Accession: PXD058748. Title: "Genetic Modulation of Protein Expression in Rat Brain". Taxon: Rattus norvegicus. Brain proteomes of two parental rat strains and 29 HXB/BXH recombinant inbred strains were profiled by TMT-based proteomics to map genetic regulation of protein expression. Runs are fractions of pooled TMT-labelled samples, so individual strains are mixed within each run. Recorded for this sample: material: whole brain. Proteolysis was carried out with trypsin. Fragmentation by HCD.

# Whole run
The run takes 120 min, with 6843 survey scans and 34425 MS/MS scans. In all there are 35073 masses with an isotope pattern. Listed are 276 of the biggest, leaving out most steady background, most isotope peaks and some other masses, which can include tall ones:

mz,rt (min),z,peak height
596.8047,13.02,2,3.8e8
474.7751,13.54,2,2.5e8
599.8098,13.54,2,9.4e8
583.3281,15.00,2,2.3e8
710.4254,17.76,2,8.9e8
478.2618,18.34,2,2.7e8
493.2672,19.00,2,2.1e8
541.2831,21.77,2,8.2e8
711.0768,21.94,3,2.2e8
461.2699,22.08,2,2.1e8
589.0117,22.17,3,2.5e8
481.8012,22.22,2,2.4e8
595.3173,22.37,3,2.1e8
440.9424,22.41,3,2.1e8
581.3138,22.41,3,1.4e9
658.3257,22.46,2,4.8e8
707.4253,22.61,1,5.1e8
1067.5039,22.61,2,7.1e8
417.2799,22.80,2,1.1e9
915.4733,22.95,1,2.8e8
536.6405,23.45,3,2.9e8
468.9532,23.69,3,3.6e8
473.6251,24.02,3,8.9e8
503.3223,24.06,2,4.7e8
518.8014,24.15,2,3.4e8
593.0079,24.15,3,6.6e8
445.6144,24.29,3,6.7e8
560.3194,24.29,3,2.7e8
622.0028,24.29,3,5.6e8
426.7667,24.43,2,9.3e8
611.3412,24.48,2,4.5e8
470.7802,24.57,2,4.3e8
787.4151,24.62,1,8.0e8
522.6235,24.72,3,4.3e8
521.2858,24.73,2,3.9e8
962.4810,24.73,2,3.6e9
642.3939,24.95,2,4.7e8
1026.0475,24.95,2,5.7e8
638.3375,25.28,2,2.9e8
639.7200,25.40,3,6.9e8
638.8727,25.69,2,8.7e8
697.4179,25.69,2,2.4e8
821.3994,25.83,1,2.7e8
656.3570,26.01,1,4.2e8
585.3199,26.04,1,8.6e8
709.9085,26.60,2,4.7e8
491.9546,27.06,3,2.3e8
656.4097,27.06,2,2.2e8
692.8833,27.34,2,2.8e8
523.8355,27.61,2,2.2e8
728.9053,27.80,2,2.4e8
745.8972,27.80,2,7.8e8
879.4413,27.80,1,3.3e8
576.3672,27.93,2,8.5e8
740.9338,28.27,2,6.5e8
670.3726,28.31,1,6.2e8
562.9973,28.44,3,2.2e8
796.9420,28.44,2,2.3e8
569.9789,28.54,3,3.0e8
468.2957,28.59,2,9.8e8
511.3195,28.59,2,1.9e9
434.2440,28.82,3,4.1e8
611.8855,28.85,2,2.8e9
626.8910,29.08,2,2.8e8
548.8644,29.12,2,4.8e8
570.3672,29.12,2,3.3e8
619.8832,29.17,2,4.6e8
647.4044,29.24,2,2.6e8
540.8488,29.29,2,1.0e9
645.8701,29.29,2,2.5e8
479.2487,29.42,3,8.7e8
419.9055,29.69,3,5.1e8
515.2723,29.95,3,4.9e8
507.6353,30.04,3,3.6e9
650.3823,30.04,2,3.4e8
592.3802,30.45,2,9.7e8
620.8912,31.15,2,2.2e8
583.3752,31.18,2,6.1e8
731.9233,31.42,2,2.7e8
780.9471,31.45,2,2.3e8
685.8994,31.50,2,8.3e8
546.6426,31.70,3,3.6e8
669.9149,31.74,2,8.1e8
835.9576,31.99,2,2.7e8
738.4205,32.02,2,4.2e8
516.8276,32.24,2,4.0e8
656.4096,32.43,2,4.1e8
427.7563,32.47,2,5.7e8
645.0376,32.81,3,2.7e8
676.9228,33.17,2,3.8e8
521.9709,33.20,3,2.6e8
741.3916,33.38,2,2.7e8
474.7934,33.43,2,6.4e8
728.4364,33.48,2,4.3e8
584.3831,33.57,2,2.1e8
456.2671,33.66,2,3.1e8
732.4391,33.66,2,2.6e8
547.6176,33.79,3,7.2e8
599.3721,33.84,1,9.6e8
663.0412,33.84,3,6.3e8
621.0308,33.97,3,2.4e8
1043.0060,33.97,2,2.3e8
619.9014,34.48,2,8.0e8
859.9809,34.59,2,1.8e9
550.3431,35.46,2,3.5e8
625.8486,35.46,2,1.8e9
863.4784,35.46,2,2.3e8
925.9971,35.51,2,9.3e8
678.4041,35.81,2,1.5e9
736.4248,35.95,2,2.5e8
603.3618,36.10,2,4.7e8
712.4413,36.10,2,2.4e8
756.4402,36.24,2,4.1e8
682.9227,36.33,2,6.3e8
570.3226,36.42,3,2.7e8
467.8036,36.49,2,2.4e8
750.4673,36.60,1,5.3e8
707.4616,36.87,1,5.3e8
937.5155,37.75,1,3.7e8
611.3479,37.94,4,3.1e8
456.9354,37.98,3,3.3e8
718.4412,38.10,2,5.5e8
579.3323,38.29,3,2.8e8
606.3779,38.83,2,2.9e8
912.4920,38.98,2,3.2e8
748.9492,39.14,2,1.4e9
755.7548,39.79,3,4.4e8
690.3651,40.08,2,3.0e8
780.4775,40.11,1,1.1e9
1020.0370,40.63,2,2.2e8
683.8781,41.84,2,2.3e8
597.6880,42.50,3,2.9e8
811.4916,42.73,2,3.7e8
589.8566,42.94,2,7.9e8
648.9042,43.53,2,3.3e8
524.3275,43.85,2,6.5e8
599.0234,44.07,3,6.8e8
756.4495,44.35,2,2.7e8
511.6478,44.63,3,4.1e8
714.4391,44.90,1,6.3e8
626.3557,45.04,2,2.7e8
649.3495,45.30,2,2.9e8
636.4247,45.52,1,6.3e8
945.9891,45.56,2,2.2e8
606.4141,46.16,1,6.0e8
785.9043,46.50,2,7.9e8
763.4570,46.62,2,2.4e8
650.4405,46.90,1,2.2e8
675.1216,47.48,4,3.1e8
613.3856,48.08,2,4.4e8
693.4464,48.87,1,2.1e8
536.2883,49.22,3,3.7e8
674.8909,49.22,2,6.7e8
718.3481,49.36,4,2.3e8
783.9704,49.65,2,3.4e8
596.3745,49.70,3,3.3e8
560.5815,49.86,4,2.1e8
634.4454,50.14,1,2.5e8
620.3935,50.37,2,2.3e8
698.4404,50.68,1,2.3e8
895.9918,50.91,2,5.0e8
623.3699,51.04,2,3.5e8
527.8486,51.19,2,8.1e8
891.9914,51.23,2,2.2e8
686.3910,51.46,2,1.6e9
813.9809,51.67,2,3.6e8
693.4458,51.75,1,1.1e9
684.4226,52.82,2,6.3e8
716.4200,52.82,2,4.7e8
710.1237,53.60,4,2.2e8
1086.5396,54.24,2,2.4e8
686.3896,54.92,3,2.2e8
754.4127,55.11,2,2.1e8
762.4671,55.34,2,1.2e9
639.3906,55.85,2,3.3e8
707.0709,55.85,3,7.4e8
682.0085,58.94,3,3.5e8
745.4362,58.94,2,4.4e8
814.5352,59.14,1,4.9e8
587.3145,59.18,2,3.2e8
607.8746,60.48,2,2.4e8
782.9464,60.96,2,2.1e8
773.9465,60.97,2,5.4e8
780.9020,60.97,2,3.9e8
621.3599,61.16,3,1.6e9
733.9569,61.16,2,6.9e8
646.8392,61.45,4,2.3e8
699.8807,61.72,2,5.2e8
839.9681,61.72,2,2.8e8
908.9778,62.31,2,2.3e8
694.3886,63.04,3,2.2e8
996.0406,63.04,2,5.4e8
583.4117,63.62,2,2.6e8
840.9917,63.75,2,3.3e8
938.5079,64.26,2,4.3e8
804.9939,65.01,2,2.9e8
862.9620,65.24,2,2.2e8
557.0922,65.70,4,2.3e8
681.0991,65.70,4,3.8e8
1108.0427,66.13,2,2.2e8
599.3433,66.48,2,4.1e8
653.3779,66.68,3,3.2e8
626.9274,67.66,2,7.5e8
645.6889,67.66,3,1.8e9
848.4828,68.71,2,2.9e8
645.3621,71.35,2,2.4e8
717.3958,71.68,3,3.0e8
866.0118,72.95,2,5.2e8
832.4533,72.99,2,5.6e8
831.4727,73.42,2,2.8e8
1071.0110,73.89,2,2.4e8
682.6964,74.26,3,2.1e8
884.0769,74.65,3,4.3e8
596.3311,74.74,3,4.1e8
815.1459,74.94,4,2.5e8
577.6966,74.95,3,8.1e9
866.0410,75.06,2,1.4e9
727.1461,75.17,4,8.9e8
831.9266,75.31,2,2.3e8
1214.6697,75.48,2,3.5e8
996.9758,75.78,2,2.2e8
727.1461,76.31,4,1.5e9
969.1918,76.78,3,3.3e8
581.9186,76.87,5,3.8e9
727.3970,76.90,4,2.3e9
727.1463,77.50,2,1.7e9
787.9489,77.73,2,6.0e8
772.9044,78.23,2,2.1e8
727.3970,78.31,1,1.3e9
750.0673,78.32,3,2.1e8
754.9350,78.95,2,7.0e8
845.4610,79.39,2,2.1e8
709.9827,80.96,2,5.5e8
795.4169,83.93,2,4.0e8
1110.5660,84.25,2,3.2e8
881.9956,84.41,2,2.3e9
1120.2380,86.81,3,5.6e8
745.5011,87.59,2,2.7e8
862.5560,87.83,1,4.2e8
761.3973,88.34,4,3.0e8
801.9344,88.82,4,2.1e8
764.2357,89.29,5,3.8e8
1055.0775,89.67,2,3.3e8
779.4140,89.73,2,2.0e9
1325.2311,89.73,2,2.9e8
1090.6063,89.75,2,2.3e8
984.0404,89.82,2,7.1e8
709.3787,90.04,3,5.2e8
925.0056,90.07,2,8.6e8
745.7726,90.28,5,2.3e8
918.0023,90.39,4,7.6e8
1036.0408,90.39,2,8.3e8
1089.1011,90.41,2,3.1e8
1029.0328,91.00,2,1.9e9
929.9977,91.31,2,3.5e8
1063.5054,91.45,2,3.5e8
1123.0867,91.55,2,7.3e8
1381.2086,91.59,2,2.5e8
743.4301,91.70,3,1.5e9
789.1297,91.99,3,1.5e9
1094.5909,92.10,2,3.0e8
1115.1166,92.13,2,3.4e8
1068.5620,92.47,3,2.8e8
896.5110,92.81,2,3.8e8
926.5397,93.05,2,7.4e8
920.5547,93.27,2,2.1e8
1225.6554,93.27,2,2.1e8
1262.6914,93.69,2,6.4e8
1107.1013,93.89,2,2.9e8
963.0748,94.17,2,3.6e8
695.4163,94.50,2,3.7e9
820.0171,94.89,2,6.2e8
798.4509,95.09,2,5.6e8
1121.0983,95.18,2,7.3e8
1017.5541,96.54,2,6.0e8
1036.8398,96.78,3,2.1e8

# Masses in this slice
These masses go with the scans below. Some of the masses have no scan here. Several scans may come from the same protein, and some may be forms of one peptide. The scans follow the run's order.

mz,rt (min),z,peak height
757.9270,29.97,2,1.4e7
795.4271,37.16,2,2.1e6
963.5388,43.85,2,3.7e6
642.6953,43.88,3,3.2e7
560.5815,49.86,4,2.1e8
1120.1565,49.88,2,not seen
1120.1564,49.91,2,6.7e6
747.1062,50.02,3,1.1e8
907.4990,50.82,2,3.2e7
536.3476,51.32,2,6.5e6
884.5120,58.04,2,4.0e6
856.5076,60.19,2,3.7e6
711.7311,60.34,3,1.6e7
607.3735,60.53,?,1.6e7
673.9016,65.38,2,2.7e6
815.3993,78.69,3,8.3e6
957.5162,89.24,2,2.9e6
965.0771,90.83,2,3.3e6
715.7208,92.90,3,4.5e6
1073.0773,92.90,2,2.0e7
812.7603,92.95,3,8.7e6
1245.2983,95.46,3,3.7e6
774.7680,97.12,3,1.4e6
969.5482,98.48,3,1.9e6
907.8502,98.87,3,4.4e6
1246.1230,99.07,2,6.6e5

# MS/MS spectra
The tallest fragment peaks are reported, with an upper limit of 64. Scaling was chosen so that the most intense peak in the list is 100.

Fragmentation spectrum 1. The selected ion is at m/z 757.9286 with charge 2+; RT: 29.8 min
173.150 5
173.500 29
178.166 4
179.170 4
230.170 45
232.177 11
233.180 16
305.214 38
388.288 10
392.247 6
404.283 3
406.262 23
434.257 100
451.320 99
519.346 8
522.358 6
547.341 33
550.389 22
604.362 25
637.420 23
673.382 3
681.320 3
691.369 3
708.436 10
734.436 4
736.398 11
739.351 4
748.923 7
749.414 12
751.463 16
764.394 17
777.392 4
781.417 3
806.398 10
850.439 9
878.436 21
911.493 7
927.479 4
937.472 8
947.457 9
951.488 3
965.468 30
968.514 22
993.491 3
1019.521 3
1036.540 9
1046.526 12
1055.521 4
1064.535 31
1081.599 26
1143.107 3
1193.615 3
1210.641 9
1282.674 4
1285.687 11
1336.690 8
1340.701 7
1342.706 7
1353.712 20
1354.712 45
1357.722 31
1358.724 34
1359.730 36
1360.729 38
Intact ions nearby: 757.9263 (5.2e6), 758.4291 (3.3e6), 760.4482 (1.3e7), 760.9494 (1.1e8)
Leading candidate: (tmtpro)-ELGC(cam)NSVK(tmtpro)
Estimated confidence: very strong, 99%
From: protein-ribulosamine 3-kinase (Fn3krp, F7F739)
Assignments:
ion	m/z
y1+	451.320
y2+	550.389
y3+	637.420
y4+	751.463
y5+	911.493
y6+	968.514
y7+	1081.599
b1+	434.257
b2+	547.341
b3+	604.362
b4+	764.394
b5+	878.436
b6+	965.468
b7+	1064.535
y4-NH3+	734.436
y6-NH3+	951.488
b6-H2O+	947.457
b7-H2O+	1046.526
a1+	406.262
a2+	519.346
a4+	736.398
a5+	850.439
a6+	937.472
a7+	1036.540
precursor-H2O++	748.923
precursor-NH3++	749.414
tag ion	305.214

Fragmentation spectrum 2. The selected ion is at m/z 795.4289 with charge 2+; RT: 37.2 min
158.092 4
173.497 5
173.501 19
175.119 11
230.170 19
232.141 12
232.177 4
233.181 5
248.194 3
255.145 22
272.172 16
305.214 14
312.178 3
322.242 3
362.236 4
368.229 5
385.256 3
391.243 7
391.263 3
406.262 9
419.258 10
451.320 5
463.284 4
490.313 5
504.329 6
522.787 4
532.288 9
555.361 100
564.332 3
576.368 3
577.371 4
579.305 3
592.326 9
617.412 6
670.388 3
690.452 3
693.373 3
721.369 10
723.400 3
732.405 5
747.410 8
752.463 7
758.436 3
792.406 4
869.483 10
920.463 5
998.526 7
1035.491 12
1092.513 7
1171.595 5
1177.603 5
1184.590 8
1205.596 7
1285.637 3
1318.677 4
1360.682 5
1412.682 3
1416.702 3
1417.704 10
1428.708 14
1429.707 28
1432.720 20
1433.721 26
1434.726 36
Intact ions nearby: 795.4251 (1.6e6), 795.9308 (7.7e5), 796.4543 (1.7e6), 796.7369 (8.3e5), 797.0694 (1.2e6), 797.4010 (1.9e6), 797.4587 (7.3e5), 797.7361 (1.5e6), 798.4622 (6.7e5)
Leading candidate: (tmtpro)-TGEEAQDGLLPR
Estimated confidence: very strong, 99%
From: non-specific serine/threonine protein kinase (rCG_54042, A6JB87)
Assignments:
ion	m/z
y1+	175.119
y2+	272.172
y3+	385.256
y5+	555.361
y6+	670.388
y8+	869.483
y9+	998.526
y11+	1184.590
b1+	406.262
b2+	463.284
b3+	592.326
b4+	721.369
b5+	792.406
b6+	920.463
b7+	1035.491
b8+	1092.513
b9+	1205.596
b10+	1318.677
y1-NH3+	158.092
y2-NH3+	255.145
y3-NH3+	368.229
a3+	564.332
a4+	693.373
a9+	1177.603
tag ion	305.214

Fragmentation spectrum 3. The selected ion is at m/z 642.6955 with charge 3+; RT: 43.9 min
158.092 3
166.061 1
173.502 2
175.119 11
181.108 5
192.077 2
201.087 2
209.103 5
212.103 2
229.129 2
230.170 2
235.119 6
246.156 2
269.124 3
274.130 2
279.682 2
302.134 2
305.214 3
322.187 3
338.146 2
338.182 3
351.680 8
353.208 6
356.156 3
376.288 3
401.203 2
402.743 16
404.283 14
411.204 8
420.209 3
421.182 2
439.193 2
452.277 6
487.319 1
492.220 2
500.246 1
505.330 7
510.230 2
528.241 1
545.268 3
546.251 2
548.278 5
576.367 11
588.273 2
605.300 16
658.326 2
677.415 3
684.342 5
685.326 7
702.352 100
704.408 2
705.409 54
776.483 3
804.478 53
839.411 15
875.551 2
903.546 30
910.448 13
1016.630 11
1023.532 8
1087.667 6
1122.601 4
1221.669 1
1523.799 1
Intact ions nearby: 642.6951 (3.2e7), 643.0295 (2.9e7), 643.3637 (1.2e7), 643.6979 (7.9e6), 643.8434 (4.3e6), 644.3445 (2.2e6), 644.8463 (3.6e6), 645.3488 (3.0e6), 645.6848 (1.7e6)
Leading candidate: (tmtpro)-VTAEVVLAHPGGGSTAR
Estimated confidence: very strong, 99%
From: Dolichyl-diphosphooligosaccharide--protein glycosyltransferase subunit 1 (Rpn1, P07153)
Assignments:
ion	m/z
y1+	175.119
y2+	246.156
y6+	548.278
y7+	605.300
y8+	702.352
y8++	351.680
y9+	839.411
y9++	420.209
y10+	910.448
y11+	1023.532
y12+	1122.601
y13+	1221.669
b1+	404.283
b2+	505.330
b3+	576.367
b4+	705.409
b5+	804.478
b6+	903.546
b7+	1016.630
b8+	1087.667
y1-NH3+	158.092
y2-NH3+	229.129
y7-NH3+	588.273
y8-H2O+	684.342
y8-NH3+	685.326
y9-H2O++	411.204
b2-H2O+	487.319
a1+	376.288
a4+	677.415
a5+	776.483
a6+	875.551
internal AH-CO	181.108
internal AE	201.087
internal AH	209.103
internal PGG	212.103
internal HP	235.119
internal PGGG	269.124
internal TAE	302.134
internal LAH	322.187
internal PGGGS	356.156
internal TAEV	401.203
tag ion	305.214

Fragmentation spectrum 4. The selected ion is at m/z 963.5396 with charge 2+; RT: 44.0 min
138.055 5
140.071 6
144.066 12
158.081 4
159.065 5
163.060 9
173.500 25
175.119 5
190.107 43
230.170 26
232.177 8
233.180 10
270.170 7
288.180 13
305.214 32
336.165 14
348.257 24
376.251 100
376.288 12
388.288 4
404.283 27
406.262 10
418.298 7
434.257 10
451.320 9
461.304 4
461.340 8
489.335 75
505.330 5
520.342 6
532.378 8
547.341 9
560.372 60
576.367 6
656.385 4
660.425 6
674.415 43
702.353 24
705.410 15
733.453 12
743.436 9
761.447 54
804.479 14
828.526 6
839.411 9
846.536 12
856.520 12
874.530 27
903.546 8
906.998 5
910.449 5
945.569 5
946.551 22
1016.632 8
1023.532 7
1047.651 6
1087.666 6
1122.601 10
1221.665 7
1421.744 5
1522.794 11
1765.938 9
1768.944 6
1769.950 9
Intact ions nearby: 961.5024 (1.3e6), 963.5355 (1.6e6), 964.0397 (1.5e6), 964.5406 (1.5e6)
The same neutral mass as scan 3, at another charge and at about the same time. Shared peaks include scan 3's b8+, y1+, y8+, y9+, y10+, y11+, y12+ and y13+.
Leading candidate: (tmtpro)-VTAEVVLAHPGGGSTAR
Estimated confidence: very strong, 99%
From: Dolichyl-diphosphooligosaccharide--protein glycosyltransferase subunit 1 (Rpn1, P07153)
Assignments:
ion	m/z
y1+	175.119
y8+	702.353
y9+	839.411
y10+	910.449
y11+	1023.532
y12+	1122.601
y13+	1221.665
y15+	1421.744
y16+	1522.794
b1+	404.283
b2+	505.330
b3+	576.367
b4+	705.410
b5+	804.479
b6+	903.546
b7+	1016.632
b8+	1087.666
a1+	376.288
tag ion	305.214

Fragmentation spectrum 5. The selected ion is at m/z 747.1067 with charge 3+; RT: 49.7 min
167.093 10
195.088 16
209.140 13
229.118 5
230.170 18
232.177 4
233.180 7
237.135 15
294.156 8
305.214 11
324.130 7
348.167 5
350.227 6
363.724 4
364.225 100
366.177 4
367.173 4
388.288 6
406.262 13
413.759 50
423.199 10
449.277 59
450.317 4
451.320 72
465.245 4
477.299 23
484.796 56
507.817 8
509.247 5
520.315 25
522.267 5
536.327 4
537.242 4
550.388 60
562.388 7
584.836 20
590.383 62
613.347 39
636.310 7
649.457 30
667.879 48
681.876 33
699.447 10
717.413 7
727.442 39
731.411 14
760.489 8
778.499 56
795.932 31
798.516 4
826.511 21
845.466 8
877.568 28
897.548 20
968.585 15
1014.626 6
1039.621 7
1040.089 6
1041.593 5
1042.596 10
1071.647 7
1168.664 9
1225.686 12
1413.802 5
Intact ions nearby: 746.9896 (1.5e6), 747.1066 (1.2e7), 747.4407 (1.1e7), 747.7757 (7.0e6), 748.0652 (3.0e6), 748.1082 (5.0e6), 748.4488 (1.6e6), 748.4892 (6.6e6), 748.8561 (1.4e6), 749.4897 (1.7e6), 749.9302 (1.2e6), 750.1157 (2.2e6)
Leading candidate: (tmtpro)-TALHVAAAEGHVEVVK(tmtpro)
Estimated confidence: very strong, 99%
From: Glutaminase kidney isoform, mitochondrial (Gls, P13264)
Assignments:
ion	m/z
y1+	451.320
y2+	550.388
y3+	649.457
y4+	778.499
y5+	877.568
y6+	1014.626
y6++	507.817
y7+	1071.647
y7++	536.327
y11+	1413.802
b1+	406.262
b2+	477.299
b3+	590.383
b4+	727.442
b4++	364.225
b5+	826.511
b5++	413.759
b6+	897.548
b6++	449.277
b7+	968.585
b7++	484.796
b8+	1039.621
b8++	520.315
b9+	1168.664
b9++	584.836
b10+	1225.686
b10++	613.347
b11++	681.876
b12++	731.411
b13++	795.932
b14++	845.466
y4-H2O+	760.489
a3+	562.388
a4+	699.447
a5+	798.516
internal GH-CO	167.093
internal GH	195.088
internal HV-CO	209.140
internal VE	229.118
internal HV	237.135
internal GHV	294.156
internal EGH	324.130
internal HVE-H2O	348.167
internal HVE	366.177
internal EGHV	423.199
internal HVEV	465.245
tag ion	305.214

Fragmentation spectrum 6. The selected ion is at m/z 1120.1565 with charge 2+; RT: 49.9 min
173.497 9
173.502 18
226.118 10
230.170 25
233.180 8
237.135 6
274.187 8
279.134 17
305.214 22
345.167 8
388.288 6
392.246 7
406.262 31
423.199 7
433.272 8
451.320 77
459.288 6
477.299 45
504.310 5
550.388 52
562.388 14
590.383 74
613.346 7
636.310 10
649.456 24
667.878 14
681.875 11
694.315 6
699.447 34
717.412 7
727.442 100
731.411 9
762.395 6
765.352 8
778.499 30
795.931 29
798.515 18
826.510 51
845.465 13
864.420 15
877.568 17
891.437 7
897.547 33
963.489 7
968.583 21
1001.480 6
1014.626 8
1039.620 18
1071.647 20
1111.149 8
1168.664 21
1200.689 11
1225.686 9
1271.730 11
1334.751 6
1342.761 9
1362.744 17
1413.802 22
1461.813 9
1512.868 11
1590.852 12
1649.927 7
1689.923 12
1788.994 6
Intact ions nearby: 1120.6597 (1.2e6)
The same neutral mass as scan 5, in a different charge state and at about the same time. Recurring here: that scan's y1+, y2+, y3+, y4+, y5+, y6+, y7+ and y11+.
Leading candidate: (tmtpro)-TALHVAAAEGHVEVVK(tmtpro)
Estimated confidence: very strong, 99%
From: Glutaminase kidney isoform, mitochondrial (Gls, P13264)
Assignments:
ion	m/z
y1+	451.320
y2+	550.388
y3+	649.456
y4+	778.499
y5+	877.568
y6+	1014.626
y7+	1071.647
y8+	1200.689
y9+	1271.730
y10+	1342.761
y11+	1413.802
y12+	1512.868
y13+	1649.927
b1+	406.262
b2+	477.299
b3+	590.383
b4+	727.442
b5+	826.510
b6+	897.547
b7+	968.583
b8+	1039.620
b9+	1168.664
b10+	1225.686
b10++	613.346
b11+	1362.744
b11++	681.875
b12+	1461.813
b12++	731.411
b13+	1590.852
b13++	795.931
b14+	1689.923
b14++	845.465
b15+	1788.994
b2-H2O+	459.288
a3+	562.388
a4+	699.447
a5+	798.515
a11+	1334.751
precursor-H2O++	1111.149
internal HV	237.135
internal EGHV	423.199
tag ion	305.214

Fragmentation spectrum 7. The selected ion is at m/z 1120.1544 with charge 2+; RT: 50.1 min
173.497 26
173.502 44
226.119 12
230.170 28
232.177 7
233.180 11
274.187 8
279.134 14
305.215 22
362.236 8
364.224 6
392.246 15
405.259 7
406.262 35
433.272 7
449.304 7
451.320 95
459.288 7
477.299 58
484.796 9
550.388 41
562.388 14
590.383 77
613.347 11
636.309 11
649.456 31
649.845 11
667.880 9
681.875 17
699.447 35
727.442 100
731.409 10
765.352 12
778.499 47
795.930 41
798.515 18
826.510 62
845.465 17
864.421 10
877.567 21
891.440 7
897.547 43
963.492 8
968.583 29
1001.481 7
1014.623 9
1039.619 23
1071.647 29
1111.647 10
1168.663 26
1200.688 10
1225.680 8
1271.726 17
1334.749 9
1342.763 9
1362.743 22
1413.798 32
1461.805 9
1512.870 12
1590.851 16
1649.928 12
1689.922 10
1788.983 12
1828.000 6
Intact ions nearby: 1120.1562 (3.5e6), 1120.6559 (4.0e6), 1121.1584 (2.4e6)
The same neutral mass as scan 5, in a different charge state and at about the same time. The peaks in common include that scan's y1+, y2+, y3+, y4+, y5+, y6+, y7+ and y11+.
Leading candidate: (tmtpro)-TALHVAAAEGHVEVVK(tmtpro)
Estimated confidence: very strong, 99%
From: Glutaminase kidney isoform, mitochondrial (Gls, P13264)
Assignments:
ion	m/z
y1+	451.320
y2+	550.388
y3+	649.456
y4+	778.499
y5+	877.567
y6+	1014.623
y7+	1071.647
y8+	1200.688
y9+	1271.726
y10+	1342.763
y11+	1413.798
y12+	1512.870
y13+	1649.928
b1+	406.262
b2+	477.299
b3+	590.383
b4+	727.442
b5+	826.510
b6+	897.547
b7+	968.583
b8+	1039.619
b9+	1168.663
b10+	1225.680
b10++	613.347
b11+	1362.743
b11++	681.875
b12+	1461.805
b12++	731.409
b13+	1590.851
b13++	795.930
b14+	1689.922
b14++	845.465
b15+	1788.983
b2-H2O+	459.288
a2+	449.304
a3+	562.388
a4+	699.447
a5+	798.515
a11+	1334.749
precursor-NH3++	1111.647
tag ion	305.215

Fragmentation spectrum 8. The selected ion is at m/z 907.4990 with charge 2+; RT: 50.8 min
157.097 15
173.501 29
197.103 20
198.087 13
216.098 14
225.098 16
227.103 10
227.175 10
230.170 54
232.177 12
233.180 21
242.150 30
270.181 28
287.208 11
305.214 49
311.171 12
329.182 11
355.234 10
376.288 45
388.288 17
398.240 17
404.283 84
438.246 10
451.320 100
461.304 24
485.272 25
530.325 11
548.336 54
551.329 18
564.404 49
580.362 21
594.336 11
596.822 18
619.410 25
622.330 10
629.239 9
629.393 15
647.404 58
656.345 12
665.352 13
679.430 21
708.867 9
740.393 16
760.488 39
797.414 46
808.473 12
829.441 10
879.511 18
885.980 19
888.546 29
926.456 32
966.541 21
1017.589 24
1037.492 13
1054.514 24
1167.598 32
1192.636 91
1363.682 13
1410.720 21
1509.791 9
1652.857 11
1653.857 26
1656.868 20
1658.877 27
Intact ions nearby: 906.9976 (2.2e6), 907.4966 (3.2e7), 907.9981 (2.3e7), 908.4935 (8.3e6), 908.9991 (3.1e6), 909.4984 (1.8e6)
Leading candidate: (tmtpro)-VGSVLQEGC(cam)EK(tmtpro)
Estimated confidence: very strong, 99%
From: Succinate dehydrogenase [ubiquinone] flavoprotein subunit, mitochondrial (Sdha, Q920L2)
Assignments:
ion	m/z
y1+	451.320
y2+	580.362
y3+	740.393
y4+	797.414
y5+	926.456
y6+	1054.514
y7+	1167.598
y10+	1410.720
b1+	404.283
b2+	461.304
b3+	548.336
b4+	647.404
b5+	760.488
b6+	888.546
b7+	1017.589
b10+	1363.682
y6-NH3+	1037.492
b3-H2O+	530.325
b4-H2O+	629.393
a1+	376.288
a4+	619.410
internal LQ	242.150
tag ion	305.214

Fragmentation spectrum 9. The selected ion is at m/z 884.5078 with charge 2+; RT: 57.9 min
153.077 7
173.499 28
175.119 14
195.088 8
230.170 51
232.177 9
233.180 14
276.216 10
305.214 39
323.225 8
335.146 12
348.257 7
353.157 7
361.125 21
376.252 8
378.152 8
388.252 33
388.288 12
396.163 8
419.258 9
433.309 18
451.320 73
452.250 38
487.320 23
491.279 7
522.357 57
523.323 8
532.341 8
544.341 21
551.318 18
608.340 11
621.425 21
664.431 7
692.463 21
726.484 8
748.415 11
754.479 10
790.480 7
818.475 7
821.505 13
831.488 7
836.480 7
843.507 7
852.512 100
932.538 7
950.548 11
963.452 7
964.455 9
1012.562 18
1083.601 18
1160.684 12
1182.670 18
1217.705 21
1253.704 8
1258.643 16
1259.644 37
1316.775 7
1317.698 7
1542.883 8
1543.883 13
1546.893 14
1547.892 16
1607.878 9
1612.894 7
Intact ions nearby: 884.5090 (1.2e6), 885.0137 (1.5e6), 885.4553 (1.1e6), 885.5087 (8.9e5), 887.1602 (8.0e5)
Leading candidate: (tmtpro)-NLSEALGDNVK(tmtpro)
Estimated confidence: strong, 90%
From: Transcriptional adapter 1 (Tada1, Q5BJQ7)
Assignments:
ion	m/z
y1+	451.320
y3+	664.431
y5+	836.480
b1+	419.258
b2+	532.341
b4+	748.415
b6+	932.538
b10+	1317.698
y1-H2O+	433.309
y5-H2O+	818.475
tag ion	305.214

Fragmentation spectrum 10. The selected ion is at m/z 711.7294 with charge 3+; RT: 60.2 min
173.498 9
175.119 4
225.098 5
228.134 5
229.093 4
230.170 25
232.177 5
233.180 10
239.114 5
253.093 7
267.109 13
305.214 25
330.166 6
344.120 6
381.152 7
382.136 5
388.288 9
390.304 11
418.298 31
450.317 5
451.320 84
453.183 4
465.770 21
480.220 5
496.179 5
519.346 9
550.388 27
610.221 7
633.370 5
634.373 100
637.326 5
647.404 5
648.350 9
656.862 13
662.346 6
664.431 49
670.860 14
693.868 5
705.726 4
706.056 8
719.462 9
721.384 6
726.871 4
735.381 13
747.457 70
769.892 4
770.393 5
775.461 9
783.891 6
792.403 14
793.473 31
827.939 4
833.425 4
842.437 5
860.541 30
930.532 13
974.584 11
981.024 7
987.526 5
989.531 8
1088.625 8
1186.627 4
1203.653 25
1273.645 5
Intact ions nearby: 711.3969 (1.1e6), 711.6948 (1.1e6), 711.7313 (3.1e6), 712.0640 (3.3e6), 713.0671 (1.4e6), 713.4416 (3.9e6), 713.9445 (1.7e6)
Leading candidate: (tmtpro)-LTDIINNDHENVK(tmtpro)
Estimated confidence: very strong, 99%
From: Glycerol-3-phosphate dehydrogenase [NAD(+)] (Gpd1l, D3ZAP9)
Assignments:
ion	m/z
y1+	451.320
y2+	550.388
y3+	664.431
y4+	793.473
y5+	930.532
y5++	465.770
y8+	1273.645
y8++	637.326
y9++	693.868
b1+	418.298
b2+	519.346
b3+	634.373
b4+	747.457
b5+	860.541
b6+	974.584
b7+	1088.625
b8+	1203.653
b9++	670.860
b10++	735.381
b11++	792.403
y3-NH3+	647.404
y4-H2O+	775.461
b8-NH3+	1186.627
b9-NH3++	662.346
b10-NH3++	726.871
b11-NH3++	783.891
b12-NH3++	833.425
a1+	390.304
a4+	719.462
precursor-H2O+++	705.726
precursor-NH3+++	706.056
internal DH-CO	225.098
internal IN	228.134
internal NN	229.093
internal HE-CO	239.114
internal DH	253.093
internal HE	267.109
internal TDI	330.166
internal NND	344.120
internal HEN	381.152
internal DHE	382.136
internal HENV	480.220
internal NDHE	496.179
tag ion	305.214

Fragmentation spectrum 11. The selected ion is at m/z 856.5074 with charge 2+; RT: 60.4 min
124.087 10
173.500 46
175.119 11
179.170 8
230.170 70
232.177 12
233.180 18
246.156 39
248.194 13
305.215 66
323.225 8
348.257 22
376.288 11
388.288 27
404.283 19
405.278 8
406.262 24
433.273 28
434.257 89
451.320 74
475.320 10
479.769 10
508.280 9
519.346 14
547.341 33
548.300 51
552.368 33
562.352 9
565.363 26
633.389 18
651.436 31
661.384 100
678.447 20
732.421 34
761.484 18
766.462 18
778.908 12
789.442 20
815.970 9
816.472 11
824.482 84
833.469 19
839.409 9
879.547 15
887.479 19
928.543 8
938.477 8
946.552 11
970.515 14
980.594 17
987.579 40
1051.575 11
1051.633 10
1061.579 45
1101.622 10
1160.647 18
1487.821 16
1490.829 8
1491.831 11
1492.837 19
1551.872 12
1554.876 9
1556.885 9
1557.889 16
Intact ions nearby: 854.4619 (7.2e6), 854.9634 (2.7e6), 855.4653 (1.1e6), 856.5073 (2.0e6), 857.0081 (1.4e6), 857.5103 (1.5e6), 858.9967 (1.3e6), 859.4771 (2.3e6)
Leading candidate: (tmtpro)-QDLATLDVTK(tmtpro)
Estimated confidence: very strong, 99%
From: Eukaryotic translation initiation factor 2 subunit 3, X-linked (Eif2s3, P81795) (or a close relative)
Assignments:
ion	m/z
y1+	451.320
y2+	552.368
y3+	651.436
y4+	766.462
y5+	879.547
y6+	980.594
y7+	1051.633
b1+	433.273
b2+	548.300
b3+	661.384
b4+	732.421
b5+	833.469
b6+	946.552
b7+	1061.579
b8+	1160.647
b6-H2O+	928.543
a1+	405.278
a3+	633.389
tag ion	305.215

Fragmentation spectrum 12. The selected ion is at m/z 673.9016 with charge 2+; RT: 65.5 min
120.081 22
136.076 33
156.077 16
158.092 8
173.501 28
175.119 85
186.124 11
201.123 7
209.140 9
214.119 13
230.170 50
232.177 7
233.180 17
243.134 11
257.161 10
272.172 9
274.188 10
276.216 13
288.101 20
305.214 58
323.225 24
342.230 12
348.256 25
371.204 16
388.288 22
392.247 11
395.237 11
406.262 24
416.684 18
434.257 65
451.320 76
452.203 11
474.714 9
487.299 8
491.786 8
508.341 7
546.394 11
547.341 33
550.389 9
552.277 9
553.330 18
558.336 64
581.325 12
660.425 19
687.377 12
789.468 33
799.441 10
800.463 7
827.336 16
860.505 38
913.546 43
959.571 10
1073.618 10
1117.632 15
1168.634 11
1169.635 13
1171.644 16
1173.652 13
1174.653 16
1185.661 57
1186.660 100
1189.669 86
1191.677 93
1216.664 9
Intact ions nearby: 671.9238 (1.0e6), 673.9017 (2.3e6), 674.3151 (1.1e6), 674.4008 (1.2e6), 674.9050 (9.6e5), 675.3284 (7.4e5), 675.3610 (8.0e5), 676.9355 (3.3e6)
Leading candidate: (tmtpro)-ELLEAVNVR
Estimated confidence: very strong, 99%
From: PML nuclear body scaffold (Pml, F1M589)
Assignments:
ion	m/z
y1+	175.119
y2+	274.188
y4+	487.299
y5+	558.336
y6+	687.377
y7+	800.463
y8+	913.546
b1+	434.257
b2+	547.341
b3+	660.425
b4+	789.468
b5+	860.505
b6+	959.571
b7+	1073.618
y1-NH3+	158.092
y2-NH3+	257.161
y3-NH3+	371.204
a1+	406.262
tag ion	305.214

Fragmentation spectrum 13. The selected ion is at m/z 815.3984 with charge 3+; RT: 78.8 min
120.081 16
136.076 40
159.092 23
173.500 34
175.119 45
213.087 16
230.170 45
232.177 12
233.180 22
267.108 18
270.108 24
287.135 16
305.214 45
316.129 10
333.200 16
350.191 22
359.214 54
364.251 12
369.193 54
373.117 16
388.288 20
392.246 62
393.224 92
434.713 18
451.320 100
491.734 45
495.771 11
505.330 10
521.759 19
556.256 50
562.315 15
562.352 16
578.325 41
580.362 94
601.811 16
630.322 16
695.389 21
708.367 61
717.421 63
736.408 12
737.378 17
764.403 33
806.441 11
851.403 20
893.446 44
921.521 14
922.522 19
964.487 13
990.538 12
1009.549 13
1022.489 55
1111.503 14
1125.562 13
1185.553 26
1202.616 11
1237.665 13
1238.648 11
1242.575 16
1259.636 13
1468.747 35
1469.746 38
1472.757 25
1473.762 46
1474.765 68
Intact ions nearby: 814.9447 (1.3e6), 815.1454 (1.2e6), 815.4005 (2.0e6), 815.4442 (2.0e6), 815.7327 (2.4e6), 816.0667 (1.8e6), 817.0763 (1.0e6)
Leading candidate: (tmtpro)-SWWEEYGPDC(cam)LHEK(tmtpro)
Estimated confidence: very strong, 99%
From: Sodium/potassium-transporting ATPase subunit beta-1-interacting protein (Nkain4, A0ABK0LQK9)
Assignments:
ion	m/z
y1+	451.320
y2+	580.362
y3+	717.421
y3++	359.214
y5+	990.538
y5++	495.771
y7+	1202.616
y7++	601.811
y8+	1259.636
y8++	630.322
b1+	392.246
b2+	578.325
b3+	764.403
b4+	893.446
b5+	1022.489
b6+	1185.553
b7+	1242.575
y2-H2O+	562.352
a1+	364.251
a3+	736.408
internal PD	213.087
internal HE	267.108
internal GPD	270.108
internal WE	316.129
internal PDC(cam)	373.117
immonium Y	136.076
immonium W	159.092
tag ion	305.214

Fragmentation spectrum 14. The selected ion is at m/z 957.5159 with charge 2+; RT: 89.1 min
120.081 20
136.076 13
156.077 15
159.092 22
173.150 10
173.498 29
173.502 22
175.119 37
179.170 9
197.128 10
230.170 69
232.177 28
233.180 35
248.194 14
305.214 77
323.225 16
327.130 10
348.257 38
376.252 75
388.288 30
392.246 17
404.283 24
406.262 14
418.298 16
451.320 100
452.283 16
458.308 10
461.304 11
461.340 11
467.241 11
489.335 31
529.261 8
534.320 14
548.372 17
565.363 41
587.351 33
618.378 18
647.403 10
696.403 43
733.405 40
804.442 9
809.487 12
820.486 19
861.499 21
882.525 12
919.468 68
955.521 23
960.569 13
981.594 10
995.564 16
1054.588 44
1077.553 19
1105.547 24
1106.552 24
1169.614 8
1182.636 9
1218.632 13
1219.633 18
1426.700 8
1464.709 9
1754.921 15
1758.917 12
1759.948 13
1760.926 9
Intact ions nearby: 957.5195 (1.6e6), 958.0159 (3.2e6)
Leading candidate: (tmtpro)-AIEDADWIMNK(tmtpro)
Estimated confidence: very strong, 99%
From: LYR motif-containing protein 9 (Lyrm9, B2RZD7)
Assignments:
ion	m/z
y1+	451.320
y2+	565.363
y3+	696.403
y4+	809.487
y5+	995.564
b1+	376.252
b2+	489.335
b3+	618.378
b4+	733.405
b5+	804.442
b6+	919.468
b7+	1105.547
b8+	1218.632
a1+	348.257
a2+	461.340
a7+	1077.553
immonium W	159.092
tag ion	305.214
b7+ 13C	1106.552
b8+ 13C	1219.633

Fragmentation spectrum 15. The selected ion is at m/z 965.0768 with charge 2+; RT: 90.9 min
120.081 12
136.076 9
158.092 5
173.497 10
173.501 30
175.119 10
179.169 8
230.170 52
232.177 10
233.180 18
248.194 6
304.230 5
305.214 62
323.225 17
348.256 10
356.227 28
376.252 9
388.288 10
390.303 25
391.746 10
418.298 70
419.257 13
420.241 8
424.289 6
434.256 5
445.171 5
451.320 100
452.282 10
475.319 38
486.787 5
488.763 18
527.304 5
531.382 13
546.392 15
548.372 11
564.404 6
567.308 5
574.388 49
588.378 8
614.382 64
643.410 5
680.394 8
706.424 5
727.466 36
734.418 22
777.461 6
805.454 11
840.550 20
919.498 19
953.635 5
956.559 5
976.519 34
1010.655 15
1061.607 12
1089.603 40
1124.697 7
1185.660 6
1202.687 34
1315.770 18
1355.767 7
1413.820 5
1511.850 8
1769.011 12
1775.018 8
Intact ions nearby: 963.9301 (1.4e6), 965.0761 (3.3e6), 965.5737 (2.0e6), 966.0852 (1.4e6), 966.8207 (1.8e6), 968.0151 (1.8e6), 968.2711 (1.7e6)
Leading candidate: (tmtpro)-LGVC(cam)ANGLLIYK(tmtpro)
Estimated confidence: very strong, 99%
From: Erythrocyte membrane protein band 4.1-like 2 (Epb41l2, A0A0G2K162)
Assignments:
ion	m/z
y1+	451.320
y2+	614.382
y3+	727.466
y4+	840.550
y5+	953.635
y6+	1010.655
y7+	1124.697
y9+	1355.767
y11+	1511.850
b1+	418.298
b2+	475.319
b3+	574.388
b4+	734.418
b5+	805.454
b6+	919.498
b7+	976.519
b8+	1089.603
b9+	1202.687
b10+	1315.770
b9-NH3+	1185.660
a1+	390.303
a3+	546.392
a4+	706.424
a5+	777.461
a8+	1061.607
precursor-NH3++	956.559
immonium Y	136.076
tag ion	305.214

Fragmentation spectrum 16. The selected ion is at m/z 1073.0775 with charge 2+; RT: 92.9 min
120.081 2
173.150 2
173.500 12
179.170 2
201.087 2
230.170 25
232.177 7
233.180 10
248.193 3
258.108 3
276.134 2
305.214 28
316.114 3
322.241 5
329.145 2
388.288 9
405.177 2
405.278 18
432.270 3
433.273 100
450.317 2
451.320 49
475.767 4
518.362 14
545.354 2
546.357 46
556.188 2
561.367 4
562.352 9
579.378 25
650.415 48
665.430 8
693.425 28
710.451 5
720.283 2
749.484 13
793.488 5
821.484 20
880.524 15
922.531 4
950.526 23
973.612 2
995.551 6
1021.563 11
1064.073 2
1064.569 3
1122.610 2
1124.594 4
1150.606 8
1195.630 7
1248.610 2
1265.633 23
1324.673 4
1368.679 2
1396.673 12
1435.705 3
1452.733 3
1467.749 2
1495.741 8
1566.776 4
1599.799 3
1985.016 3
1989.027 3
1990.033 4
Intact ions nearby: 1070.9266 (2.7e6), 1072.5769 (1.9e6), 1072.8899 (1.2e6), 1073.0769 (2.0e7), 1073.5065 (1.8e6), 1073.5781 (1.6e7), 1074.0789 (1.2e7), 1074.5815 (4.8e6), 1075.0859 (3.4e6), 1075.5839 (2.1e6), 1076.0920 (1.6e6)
Leading candidate: (tmtpro)-QIFQEAEDMVAQK(tmtpro)
Estimated confidence: very strong, 99%
From: Spectrin beta chain (LOC314251, A6HCB4)
Assignments:
ion	m/z
y1+	451.320
y2+	579.378
y3+	650.415
y4+	749.484
y5+	880.524
y6+	995.551
y7+	1124.594
y8+	1195.630
y9+	1324.673
y10+	1452.733
y11+	1599.799
b1+	433.273
b2+	546.357
b3+	693.425
b4+	821.484
b5+	950.526
b6+	1021.563
b7+	1150.606
b8+	1265.633
b9+	1396.673
b10+	1495.741
b11+	1566.776
y2-H2O+	561.367
y2-NH3+	562.352
y10-NH3+	1435.705
b8-NH3+	1248.610
a1+	405.278
a2+	518.362
a3+	665.430
a4+	793.488
a5+	922.531
a7+	1122.610
a9+	1368.679
a10+	1467.749
precursor-H2O++	1064.073
precursor-NH3++	1064.569
internal EA	201.087
internal QE	258.108
internal FQ	276.134
internal AED	316.114
internal QEA	329.145
internal FQE	405.177
immonium F	120.081
tag ion	305.214

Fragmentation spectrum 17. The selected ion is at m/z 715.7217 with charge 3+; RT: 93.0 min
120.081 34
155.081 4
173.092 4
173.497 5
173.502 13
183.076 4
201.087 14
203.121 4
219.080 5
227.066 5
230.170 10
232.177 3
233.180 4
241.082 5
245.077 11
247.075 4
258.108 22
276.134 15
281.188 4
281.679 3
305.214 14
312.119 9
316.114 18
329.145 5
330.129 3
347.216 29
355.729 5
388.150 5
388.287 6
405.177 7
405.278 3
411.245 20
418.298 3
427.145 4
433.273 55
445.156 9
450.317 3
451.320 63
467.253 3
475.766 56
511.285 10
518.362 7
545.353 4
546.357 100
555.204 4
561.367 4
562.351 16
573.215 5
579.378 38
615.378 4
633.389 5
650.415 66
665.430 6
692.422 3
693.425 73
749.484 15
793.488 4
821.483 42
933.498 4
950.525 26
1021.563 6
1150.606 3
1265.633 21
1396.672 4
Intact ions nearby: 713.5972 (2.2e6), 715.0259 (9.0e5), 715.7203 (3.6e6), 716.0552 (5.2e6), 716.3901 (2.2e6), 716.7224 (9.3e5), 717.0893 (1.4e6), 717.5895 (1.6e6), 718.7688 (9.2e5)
The same neutral mass as scan 16, at another charge and at about the same time. Shared peaks include scan 16's b6+, b7+, b8+, b9+, y1+, y2+, y3+ and y4+.
Leading candidate: (tmtpro)-QIFQEAEDMVAQK(tmtpro)
Estimated confidence: very strong, 99%
From: Spectrin beta chain (LOC314251, A6HCB4)
Assignments:
ion	m/z
y1+	451.320
y2+	579.378
y3+	650.415
y4+	749.484
b1+	433.273
b2+	546.357
b3+	693.425
b4+	821.483
b5+	950.525
b6+	1021.563
b7+	1150.606
b8+	1265.633
b9+	1396.672
y2-H2O+	561.367
y2-NH3+	562.351
y2-NH3++	281.679
y3-NH3+	633.389
b5-NH3+	933.498
a1+	405.278
a2+	518.362
a3+	665.430
a4+	793.488
internal EA-CO	173.092
internal EA-H2O	183.076
internal EA	201.087
internal DM-CO	219.080
internal ED-H2O	227.066
internal ED	245.077
internal DM	247.075
internal QE	258.108
internal FQ	276.134
internal EAE-H2O	312.119
internal AED	316.114
internal QEA	329.145
internal EAE	330.129
internal FQE	405.177
internal EAED	445.156
immonium F	120.081
tag ion	305.214

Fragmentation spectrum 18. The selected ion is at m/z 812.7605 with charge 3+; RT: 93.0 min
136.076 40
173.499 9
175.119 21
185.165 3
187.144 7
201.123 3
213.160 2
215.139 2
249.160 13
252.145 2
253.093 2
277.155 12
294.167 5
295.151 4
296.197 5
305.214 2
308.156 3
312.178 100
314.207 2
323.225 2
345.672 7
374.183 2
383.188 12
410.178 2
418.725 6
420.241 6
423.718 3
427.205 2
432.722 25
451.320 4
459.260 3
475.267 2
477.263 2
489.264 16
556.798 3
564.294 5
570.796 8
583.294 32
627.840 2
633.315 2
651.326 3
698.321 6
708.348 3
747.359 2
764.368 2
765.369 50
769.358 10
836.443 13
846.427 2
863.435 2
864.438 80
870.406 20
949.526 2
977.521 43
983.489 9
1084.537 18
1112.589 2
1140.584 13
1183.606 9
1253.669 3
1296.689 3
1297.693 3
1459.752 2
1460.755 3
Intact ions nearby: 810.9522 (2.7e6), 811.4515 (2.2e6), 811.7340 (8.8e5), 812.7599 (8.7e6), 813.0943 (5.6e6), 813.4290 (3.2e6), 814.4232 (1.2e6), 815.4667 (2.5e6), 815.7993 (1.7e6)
Leading candidate: (tmtpro)-DGSSGGVIYLVTITADGVDHR
Estimated confidence: very strong, 99%
From: Proteasome subunit beta type-9 (Psmb9, P28077)
Assignments:
ion	m/z
y1+	175.119
y2+	312.178
y3+	427.205
y5+	583.294
y6+	698.321
y7+	769.358
y8+	870.406
y9+	983.489
y10+	1084.537
y11+	1183.606
y12+	1296.689
y13+	1459.752
b1+	420.241
b2+	477.263
b3+	564.294
b4+	651.326
b5+	708.348
b6+	765.369
b7+	864.438
b8+	977.521
b9+	1140.584
b10+	1253.669
y2-H2O+	294.167
y2-NH3+	295.151
y3-NH3+	410.178
b4-H2O+	633.315
b6-H2O+	747.359
b7-H2O+	846.427
a7+	836.443
a8+	949.526
a9+	1112.589
internal VI-CO	185.165
internal TI-CO	187.144
internal VT	201.123
internal VI	213.160
internal TI	215.139
internal IY-CO	249.160
internal DH	253.093
internal IY	277.155
internal LVT-H2O	296.197
internal LVT	314.207
immonium Y	136.076
tag ion	305.214
y12+ 13C	1297.693
y13+ 13C	1460.755

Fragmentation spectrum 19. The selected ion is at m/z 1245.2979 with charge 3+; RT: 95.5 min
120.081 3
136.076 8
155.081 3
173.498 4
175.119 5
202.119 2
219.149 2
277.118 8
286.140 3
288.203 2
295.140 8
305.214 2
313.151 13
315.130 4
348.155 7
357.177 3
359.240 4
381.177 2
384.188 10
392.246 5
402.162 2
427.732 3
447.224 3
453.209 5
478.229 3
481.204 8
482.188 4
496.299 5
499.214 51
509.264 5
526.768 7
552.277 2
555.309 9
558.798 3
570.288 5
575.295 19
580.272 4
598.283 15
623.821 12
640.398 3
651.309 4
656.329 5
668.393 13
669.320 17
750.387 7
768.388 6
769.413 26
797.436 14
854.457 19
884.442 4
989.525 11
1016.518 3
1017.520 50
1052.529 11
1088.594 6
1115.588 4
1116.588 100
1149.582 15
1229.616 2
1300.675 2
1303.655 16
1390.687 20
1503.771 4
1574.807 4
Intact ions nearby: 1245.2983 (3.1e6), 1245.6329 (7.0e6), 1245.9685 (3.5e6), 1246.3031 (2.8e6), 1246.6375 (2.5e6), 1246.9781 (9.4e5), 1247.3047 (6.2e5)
Leading candidate: (tmtpro)-SYIEGYVPSQADVAVFEAISGPPPADLC(cam)HALR
Estimated confidence: very strong, 99%
From: Elongation factor 1-beta (Eef1b2, A6IPG1)
Assignments:
ion	m/z
y1+	175.119
y2+	288.203
y3+	359.240
y4+	496.299
y5+	656.329
y6+	769.413
y7+	884.442
y9+	1052.529
y9++	526.768
y10+	1149.582
y10++	575.295
y11++	623.821
y12+	1303.655
y13+	1390.687
y14+	1503.771
y15+	1574.807
b1+	392.246
b2+	555.309
b3+	668.393
b4+	797.436
b5+	854.457
b6+	1017.520
b7+	1116.588
b9+	1300.675
y11-NH3+	1229.616
a3+	640.398
a6+	989.525
a7+	1088.594
internal GP	155.081
internal FE	277.118
internal ADV	286.140
internal PSQ-H2O	295.140
internal PSQ	313.151
internal QAD	315.130
internal FEA	348.155
internal ADVA	357.177
internal PPAD	381.177
internal PSQA	384.188
internal SQAD	402.162
internal YVPS	447.224
internal PPPAD	478.229
internal PSQAD	499.214
internal PSQADV	598.283
immonium F	120.081
immonium Y	136.076
tag ion	305.214

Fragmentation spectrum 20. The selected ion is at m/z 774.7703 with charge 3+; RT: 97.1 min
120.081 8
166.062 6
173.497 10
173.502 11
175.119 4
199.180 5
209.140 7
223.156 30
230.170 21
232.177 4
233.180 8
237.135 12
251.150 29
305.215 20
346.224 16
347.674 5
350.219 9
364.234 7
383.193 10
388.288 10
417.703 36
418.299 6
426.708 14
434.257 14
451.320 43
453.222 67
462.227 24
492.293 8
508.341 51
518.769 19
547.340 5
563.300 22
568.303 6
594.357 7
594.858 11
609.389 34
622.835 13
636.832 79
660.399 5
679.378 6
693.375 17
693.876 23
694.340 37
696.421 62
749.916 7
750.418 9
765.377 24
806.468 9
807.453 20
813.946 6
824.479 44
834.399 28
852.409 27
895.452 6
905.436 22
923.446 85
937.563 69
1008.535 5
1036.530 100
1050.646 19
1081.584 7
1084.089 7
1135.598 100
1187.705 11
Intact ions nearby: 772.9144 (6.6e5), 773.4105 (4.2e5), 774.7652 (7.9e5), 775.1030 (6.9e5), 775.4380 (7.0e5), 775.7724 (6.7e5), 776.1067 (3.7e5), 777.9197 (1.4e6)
Leading candidate: (tmtpro)-EEMASALVHILQSTGK(tmtpro)
Estimated confidence: very strong, 99%
From: Disabled homolog 2-interacting protein (Dab2ip, Q6P730)
Assignments:
ion	m/z
y1+	451.320
y2+	508.341
y3+	609.389
y4+	696.421
y5+	824.479
y6+	937.563
y7+	1050.646
y8+	1187.705
y8++	594.357
b1+	434.257
b2+	563.300
b3+	694.340
b4+	765.377
b5+	852.409
b6+	923.446
b7+	1036.530
b8+	1135.598
b9++	636.832
b10++	693.375
b11++	749.916
b12++	813.946
y5-H2O+	806.468
y5-NH3+	807.453
b5-H2O+	834.399
b6-H2O+	905.436
a6+	895.452
a7+	1008.535
internal VH-CO	209.140
internal HI-CO	223.156
internal VH	237.135
internal HI	251.150
internal LVH	350.219
internal HIL	364.234
internal HILQ	492.293
tag ion	305.215
b10++ 13C	693.876
b11++ 13C	750.418

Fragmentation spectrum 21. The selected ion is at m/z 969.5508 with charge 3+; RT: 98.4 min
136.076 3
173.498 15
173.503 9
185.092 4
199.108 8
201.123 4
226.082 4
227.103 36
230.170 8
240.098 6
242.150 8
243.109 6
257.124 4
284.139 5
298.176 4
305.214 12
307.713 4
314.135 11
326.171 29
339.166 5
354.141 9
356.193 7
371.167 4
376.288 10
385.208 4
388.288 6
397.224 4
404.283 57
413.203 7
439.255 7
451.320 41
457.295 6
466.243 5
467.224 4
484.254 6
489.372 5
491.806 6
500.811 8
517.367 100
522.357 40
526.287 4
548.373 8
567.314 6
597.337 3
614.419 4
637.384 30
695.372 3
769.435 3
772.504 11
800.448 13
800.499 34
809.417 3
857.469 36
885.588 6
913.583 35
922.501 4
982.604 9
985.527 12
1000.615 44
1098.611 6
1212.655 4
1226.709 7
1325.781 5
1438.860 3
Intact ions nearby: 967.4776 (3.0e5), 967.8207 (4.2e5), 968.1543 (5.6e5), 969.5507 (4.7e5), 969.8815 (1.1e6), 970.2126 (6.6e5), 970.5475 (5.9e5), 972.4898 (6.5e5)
Leading candidate: (tmtpro)-VLPWLSPEVLQQNLQGYDAK(tmtpro)
Estimated confidence: very strong, 99%
From: STE20-related kinase adapter protein alpha (Strada, Q7TNZ6)
Assignments:
ion	m/z
y1+	451.320
y2+	522.357
y3+	637.384
y4+	800.448
y5+	857.469
y6+	985.527
y7+	1098.611
y8+	1212.655
b1+	404.283
b2+	517.367
b3+	614.419
b4+	800.499
b5+	913.583
b6+	1000.615
b8+	1226.709
b9+	1325.781
b10+	1438.860
b6-H2O+	982.604
a1+	376.288
a2+	489.372
a4+	772.504
a5+	885.588
internal SP	185.092
internal PE-CO	199.108
internal LS	201.123
internal PE	227.103
internal LQ	242.150
internal QN	243.109
internal QQ	257.124
internal PW	284.139
internal LSP	298.176
internal SPE	314.135
internal PEV	326.171
internal QNL	356.193
internal QQN	371.167
internal LPW	397.224
internal SPEV	413.203
internal PEVL	439.255
internal PWLS	484.254
internal PEVLQ	567.314
internal PEVLQQ	695.372
immonium Y	136.076
tag ion	305.214

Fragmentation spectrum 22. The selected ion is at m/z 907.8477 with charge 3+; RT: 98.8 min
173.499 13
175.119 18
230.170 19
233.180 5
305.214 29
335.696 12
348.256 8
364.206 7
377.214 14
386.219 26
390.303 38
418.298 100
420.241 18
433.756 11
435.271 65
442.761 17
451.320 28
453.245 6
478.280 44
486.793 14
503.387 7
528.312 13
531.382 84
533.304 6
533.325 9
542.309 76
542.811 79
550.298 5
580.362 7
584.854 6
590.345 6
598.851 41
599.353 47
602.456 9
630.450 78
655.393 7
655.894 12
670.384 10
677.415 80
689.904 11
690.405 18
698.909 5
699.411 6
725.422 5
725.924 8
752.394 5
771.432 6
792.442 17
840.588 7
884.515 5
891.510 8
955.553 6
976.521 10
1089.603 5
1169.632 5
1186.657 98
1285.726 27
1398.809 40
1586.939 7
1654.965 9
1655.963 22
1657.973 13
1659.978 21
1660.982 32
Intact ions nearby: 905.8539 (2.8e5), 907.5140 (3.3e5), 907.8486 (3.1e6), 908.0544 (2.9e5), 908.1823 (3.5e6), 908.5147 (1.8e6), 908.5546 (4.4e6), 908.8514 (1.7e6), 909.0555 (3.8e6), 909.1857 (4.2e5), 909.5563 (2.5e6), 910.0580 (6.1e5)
Leading candidate: (tmtpro)-DIHTLAQLISAYSLVDPEK(tmtpro)
Estimated confidence: very strong, 99%
From: Signal recognition particle subunit SRP72 (rCG_57035, A6JCW4)
Assignments:
ion	m/z
y1+	451.320
y2+	580.362
y3+	677.415
y4+	792.442
y5+	891.510
b1+	420.241
b2+	533.325
b3+	670.384
b3++	335.696
b4+	771.432
b4++	386.219
b5+	884.515
b5++	442.761
b6+	955.553
b6++	478.280
b7++	542.309
b8++	598.851
b9++	655.393
b10++	698.909
b4-H2O++	377.214
b5-H2O++	433.756
b7-H2O++	533.304
b10-H2O++	689.904
b11-H2O++	725.422
tag ion	305.214
b7++ 13C	542.811
b8++ 13C	599.353
b10-H2O++ 13C	690.405
b10++ 13C	699.411
b11-H2O++ 13C	725.924

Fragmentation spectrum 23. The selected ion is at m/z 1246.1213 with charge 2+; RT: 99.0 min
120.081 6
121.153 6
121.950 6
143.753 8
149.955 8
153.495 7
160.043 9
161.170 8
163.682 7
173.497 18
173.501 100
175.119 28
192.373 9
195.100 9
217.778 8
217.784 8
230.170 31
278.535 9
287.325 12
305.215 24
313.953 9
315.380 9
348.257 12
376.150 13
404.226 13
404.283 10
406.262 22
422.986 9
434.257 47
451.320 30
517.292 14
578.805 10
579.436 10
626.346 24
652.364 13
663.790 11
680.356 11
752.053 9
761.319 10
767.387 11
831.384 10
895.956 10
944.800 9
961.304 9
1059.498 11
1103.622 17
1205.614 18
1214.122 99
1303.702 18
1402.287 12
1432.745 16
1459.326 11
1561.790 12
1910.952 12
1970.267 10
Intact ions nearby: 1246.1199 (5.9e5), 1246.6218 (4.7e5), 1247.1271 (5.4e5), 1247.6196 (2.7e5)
Leading candidate: (tmtpro)-EM(ox)YSVEEAEQLMTLISAAR
Estimated confidence: very strong, 99%
From: Protein O-GlcNAcase (Oga, Q8VIJ5)
Assignments:
ion	m/z
y1+	175.119
y4+	404.226
y10+	1103.622
y12+	1303.702
y13+	1432.745
y14+	1561.790
y17+	1910.952
b1+	434.257
b4+	831.384
b6+	1059.498
b2-CH4SO+	517.292
b3-CH4SO+	680.356
b4-CH4SO+	767.387
a1+	406.262
precursor-CH4SO++	1214.122
tag ion	305.215

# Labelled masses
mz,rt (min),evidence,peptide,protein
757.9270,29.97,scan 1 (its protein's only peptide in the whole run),(tmtpro)-ELGC(cam)NSVK(tmtpro),Fn3krp (rests on one peptide)
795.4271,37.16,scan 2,(tmtpro)-TGEEAQDGLLPR,non-specific serine/threonine protein kinase (A6JB87)
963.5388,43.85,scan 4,(tmtpro)-VTAEVVLAHPGGGSTAR,Rpn1
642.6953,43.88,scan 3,(tmtpro)-VTAEVVLAHPGGGSTAR,Rpn1
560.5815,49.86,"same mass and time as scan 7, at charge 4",(tmtpro)-TALHVAAAEGHVEVVK(tmtpro),Gls
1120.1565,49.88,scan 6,(tmtpro)-TALHVAAAEGHVEVVK(tmtpro),Gls
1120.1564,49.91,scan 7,(tmtpro)-TALHVAAAEGHVEVVK(tmtpro),Gls
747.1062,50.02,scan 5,(tmtpro)-TALHVAAAEGHVEVVK(tmtpro),Gls
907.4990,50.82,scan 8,(tmtpro)-VGSVLQEGC(cam)EK(tmtpro),Sdha
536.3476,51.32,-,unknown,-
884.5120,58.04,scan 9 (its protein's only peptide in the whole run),(tmtpro)-NLSEALGDNVK(tmtpro),Tada1 (rests on one peptide)
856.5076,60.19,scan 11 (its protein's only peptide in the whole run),(tmtpro)-QDLATLDVTK(tmtpro),Eif2s3 (or a close relative) (rests on one peptide)
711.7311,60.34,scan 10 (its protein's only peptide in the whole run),(tmtpro)-LTDIINNDHENVK(tmtpro),Gpd1l (rests on one peptide)
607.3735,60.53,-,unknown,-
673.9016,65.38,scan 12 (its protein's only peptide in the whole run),(tmtpro)-ELLEAVNVR,Pml (rests on one peptide)
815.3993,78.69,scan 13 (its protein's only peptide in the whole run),(tmtpro)-SWWEEYGPDC(cam)LHEK(tmtpro),Nkain4 (rests on one peptide)
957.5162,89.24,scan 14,(tmtpro)-AIEDADWIMNK(tmtpro),Lyrm9
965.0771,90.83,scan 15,(tmtpro)-LGVC(cam)ANGLLIYK(tmtpro),Epb41l2
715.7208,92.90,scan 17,(tmtpro)-QIFQEAEDMVAQK(tmtpro),Spectrin beta chain (A6HCB4)
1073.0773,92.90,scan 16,(tmtpro)-QIFQEAEDMVAQK(tmtpro),Spectrin beta chain (A6HCB4)
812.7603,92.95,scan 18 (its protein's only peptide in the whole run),(tmtpro)-DGSSGGVIYLVTITADGVDHR,Psmb9 (rests on one peptide)
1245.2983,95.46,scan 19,(tmtpro)-SYIEGYVPSQADVAVFEAISGPPPADLC(cam)HALR,Eef1b2
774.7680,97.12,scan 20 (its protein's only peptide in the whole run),(tmtpro)-EEMASALVHILQSTGK(tmtpro),Dab2ip (rests on one peptide)
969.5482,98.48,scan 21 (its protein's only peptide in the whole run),(tmtpro)-VLPWLSPEVLQQNLQGYDAK(tmtpro),Strada (rests on one peptide)
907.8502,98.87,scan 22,(tmtpro)-DIHTLAQLISAYSLVDPEK(tmtpro),Signal recognition particle subunit SRP72 (A6JCW4)
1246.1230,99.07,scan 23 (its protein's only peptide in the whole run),(tmtpro)-EM(ox)YSVEEAEQLMTLISAAR,Oga (rests on one peptide)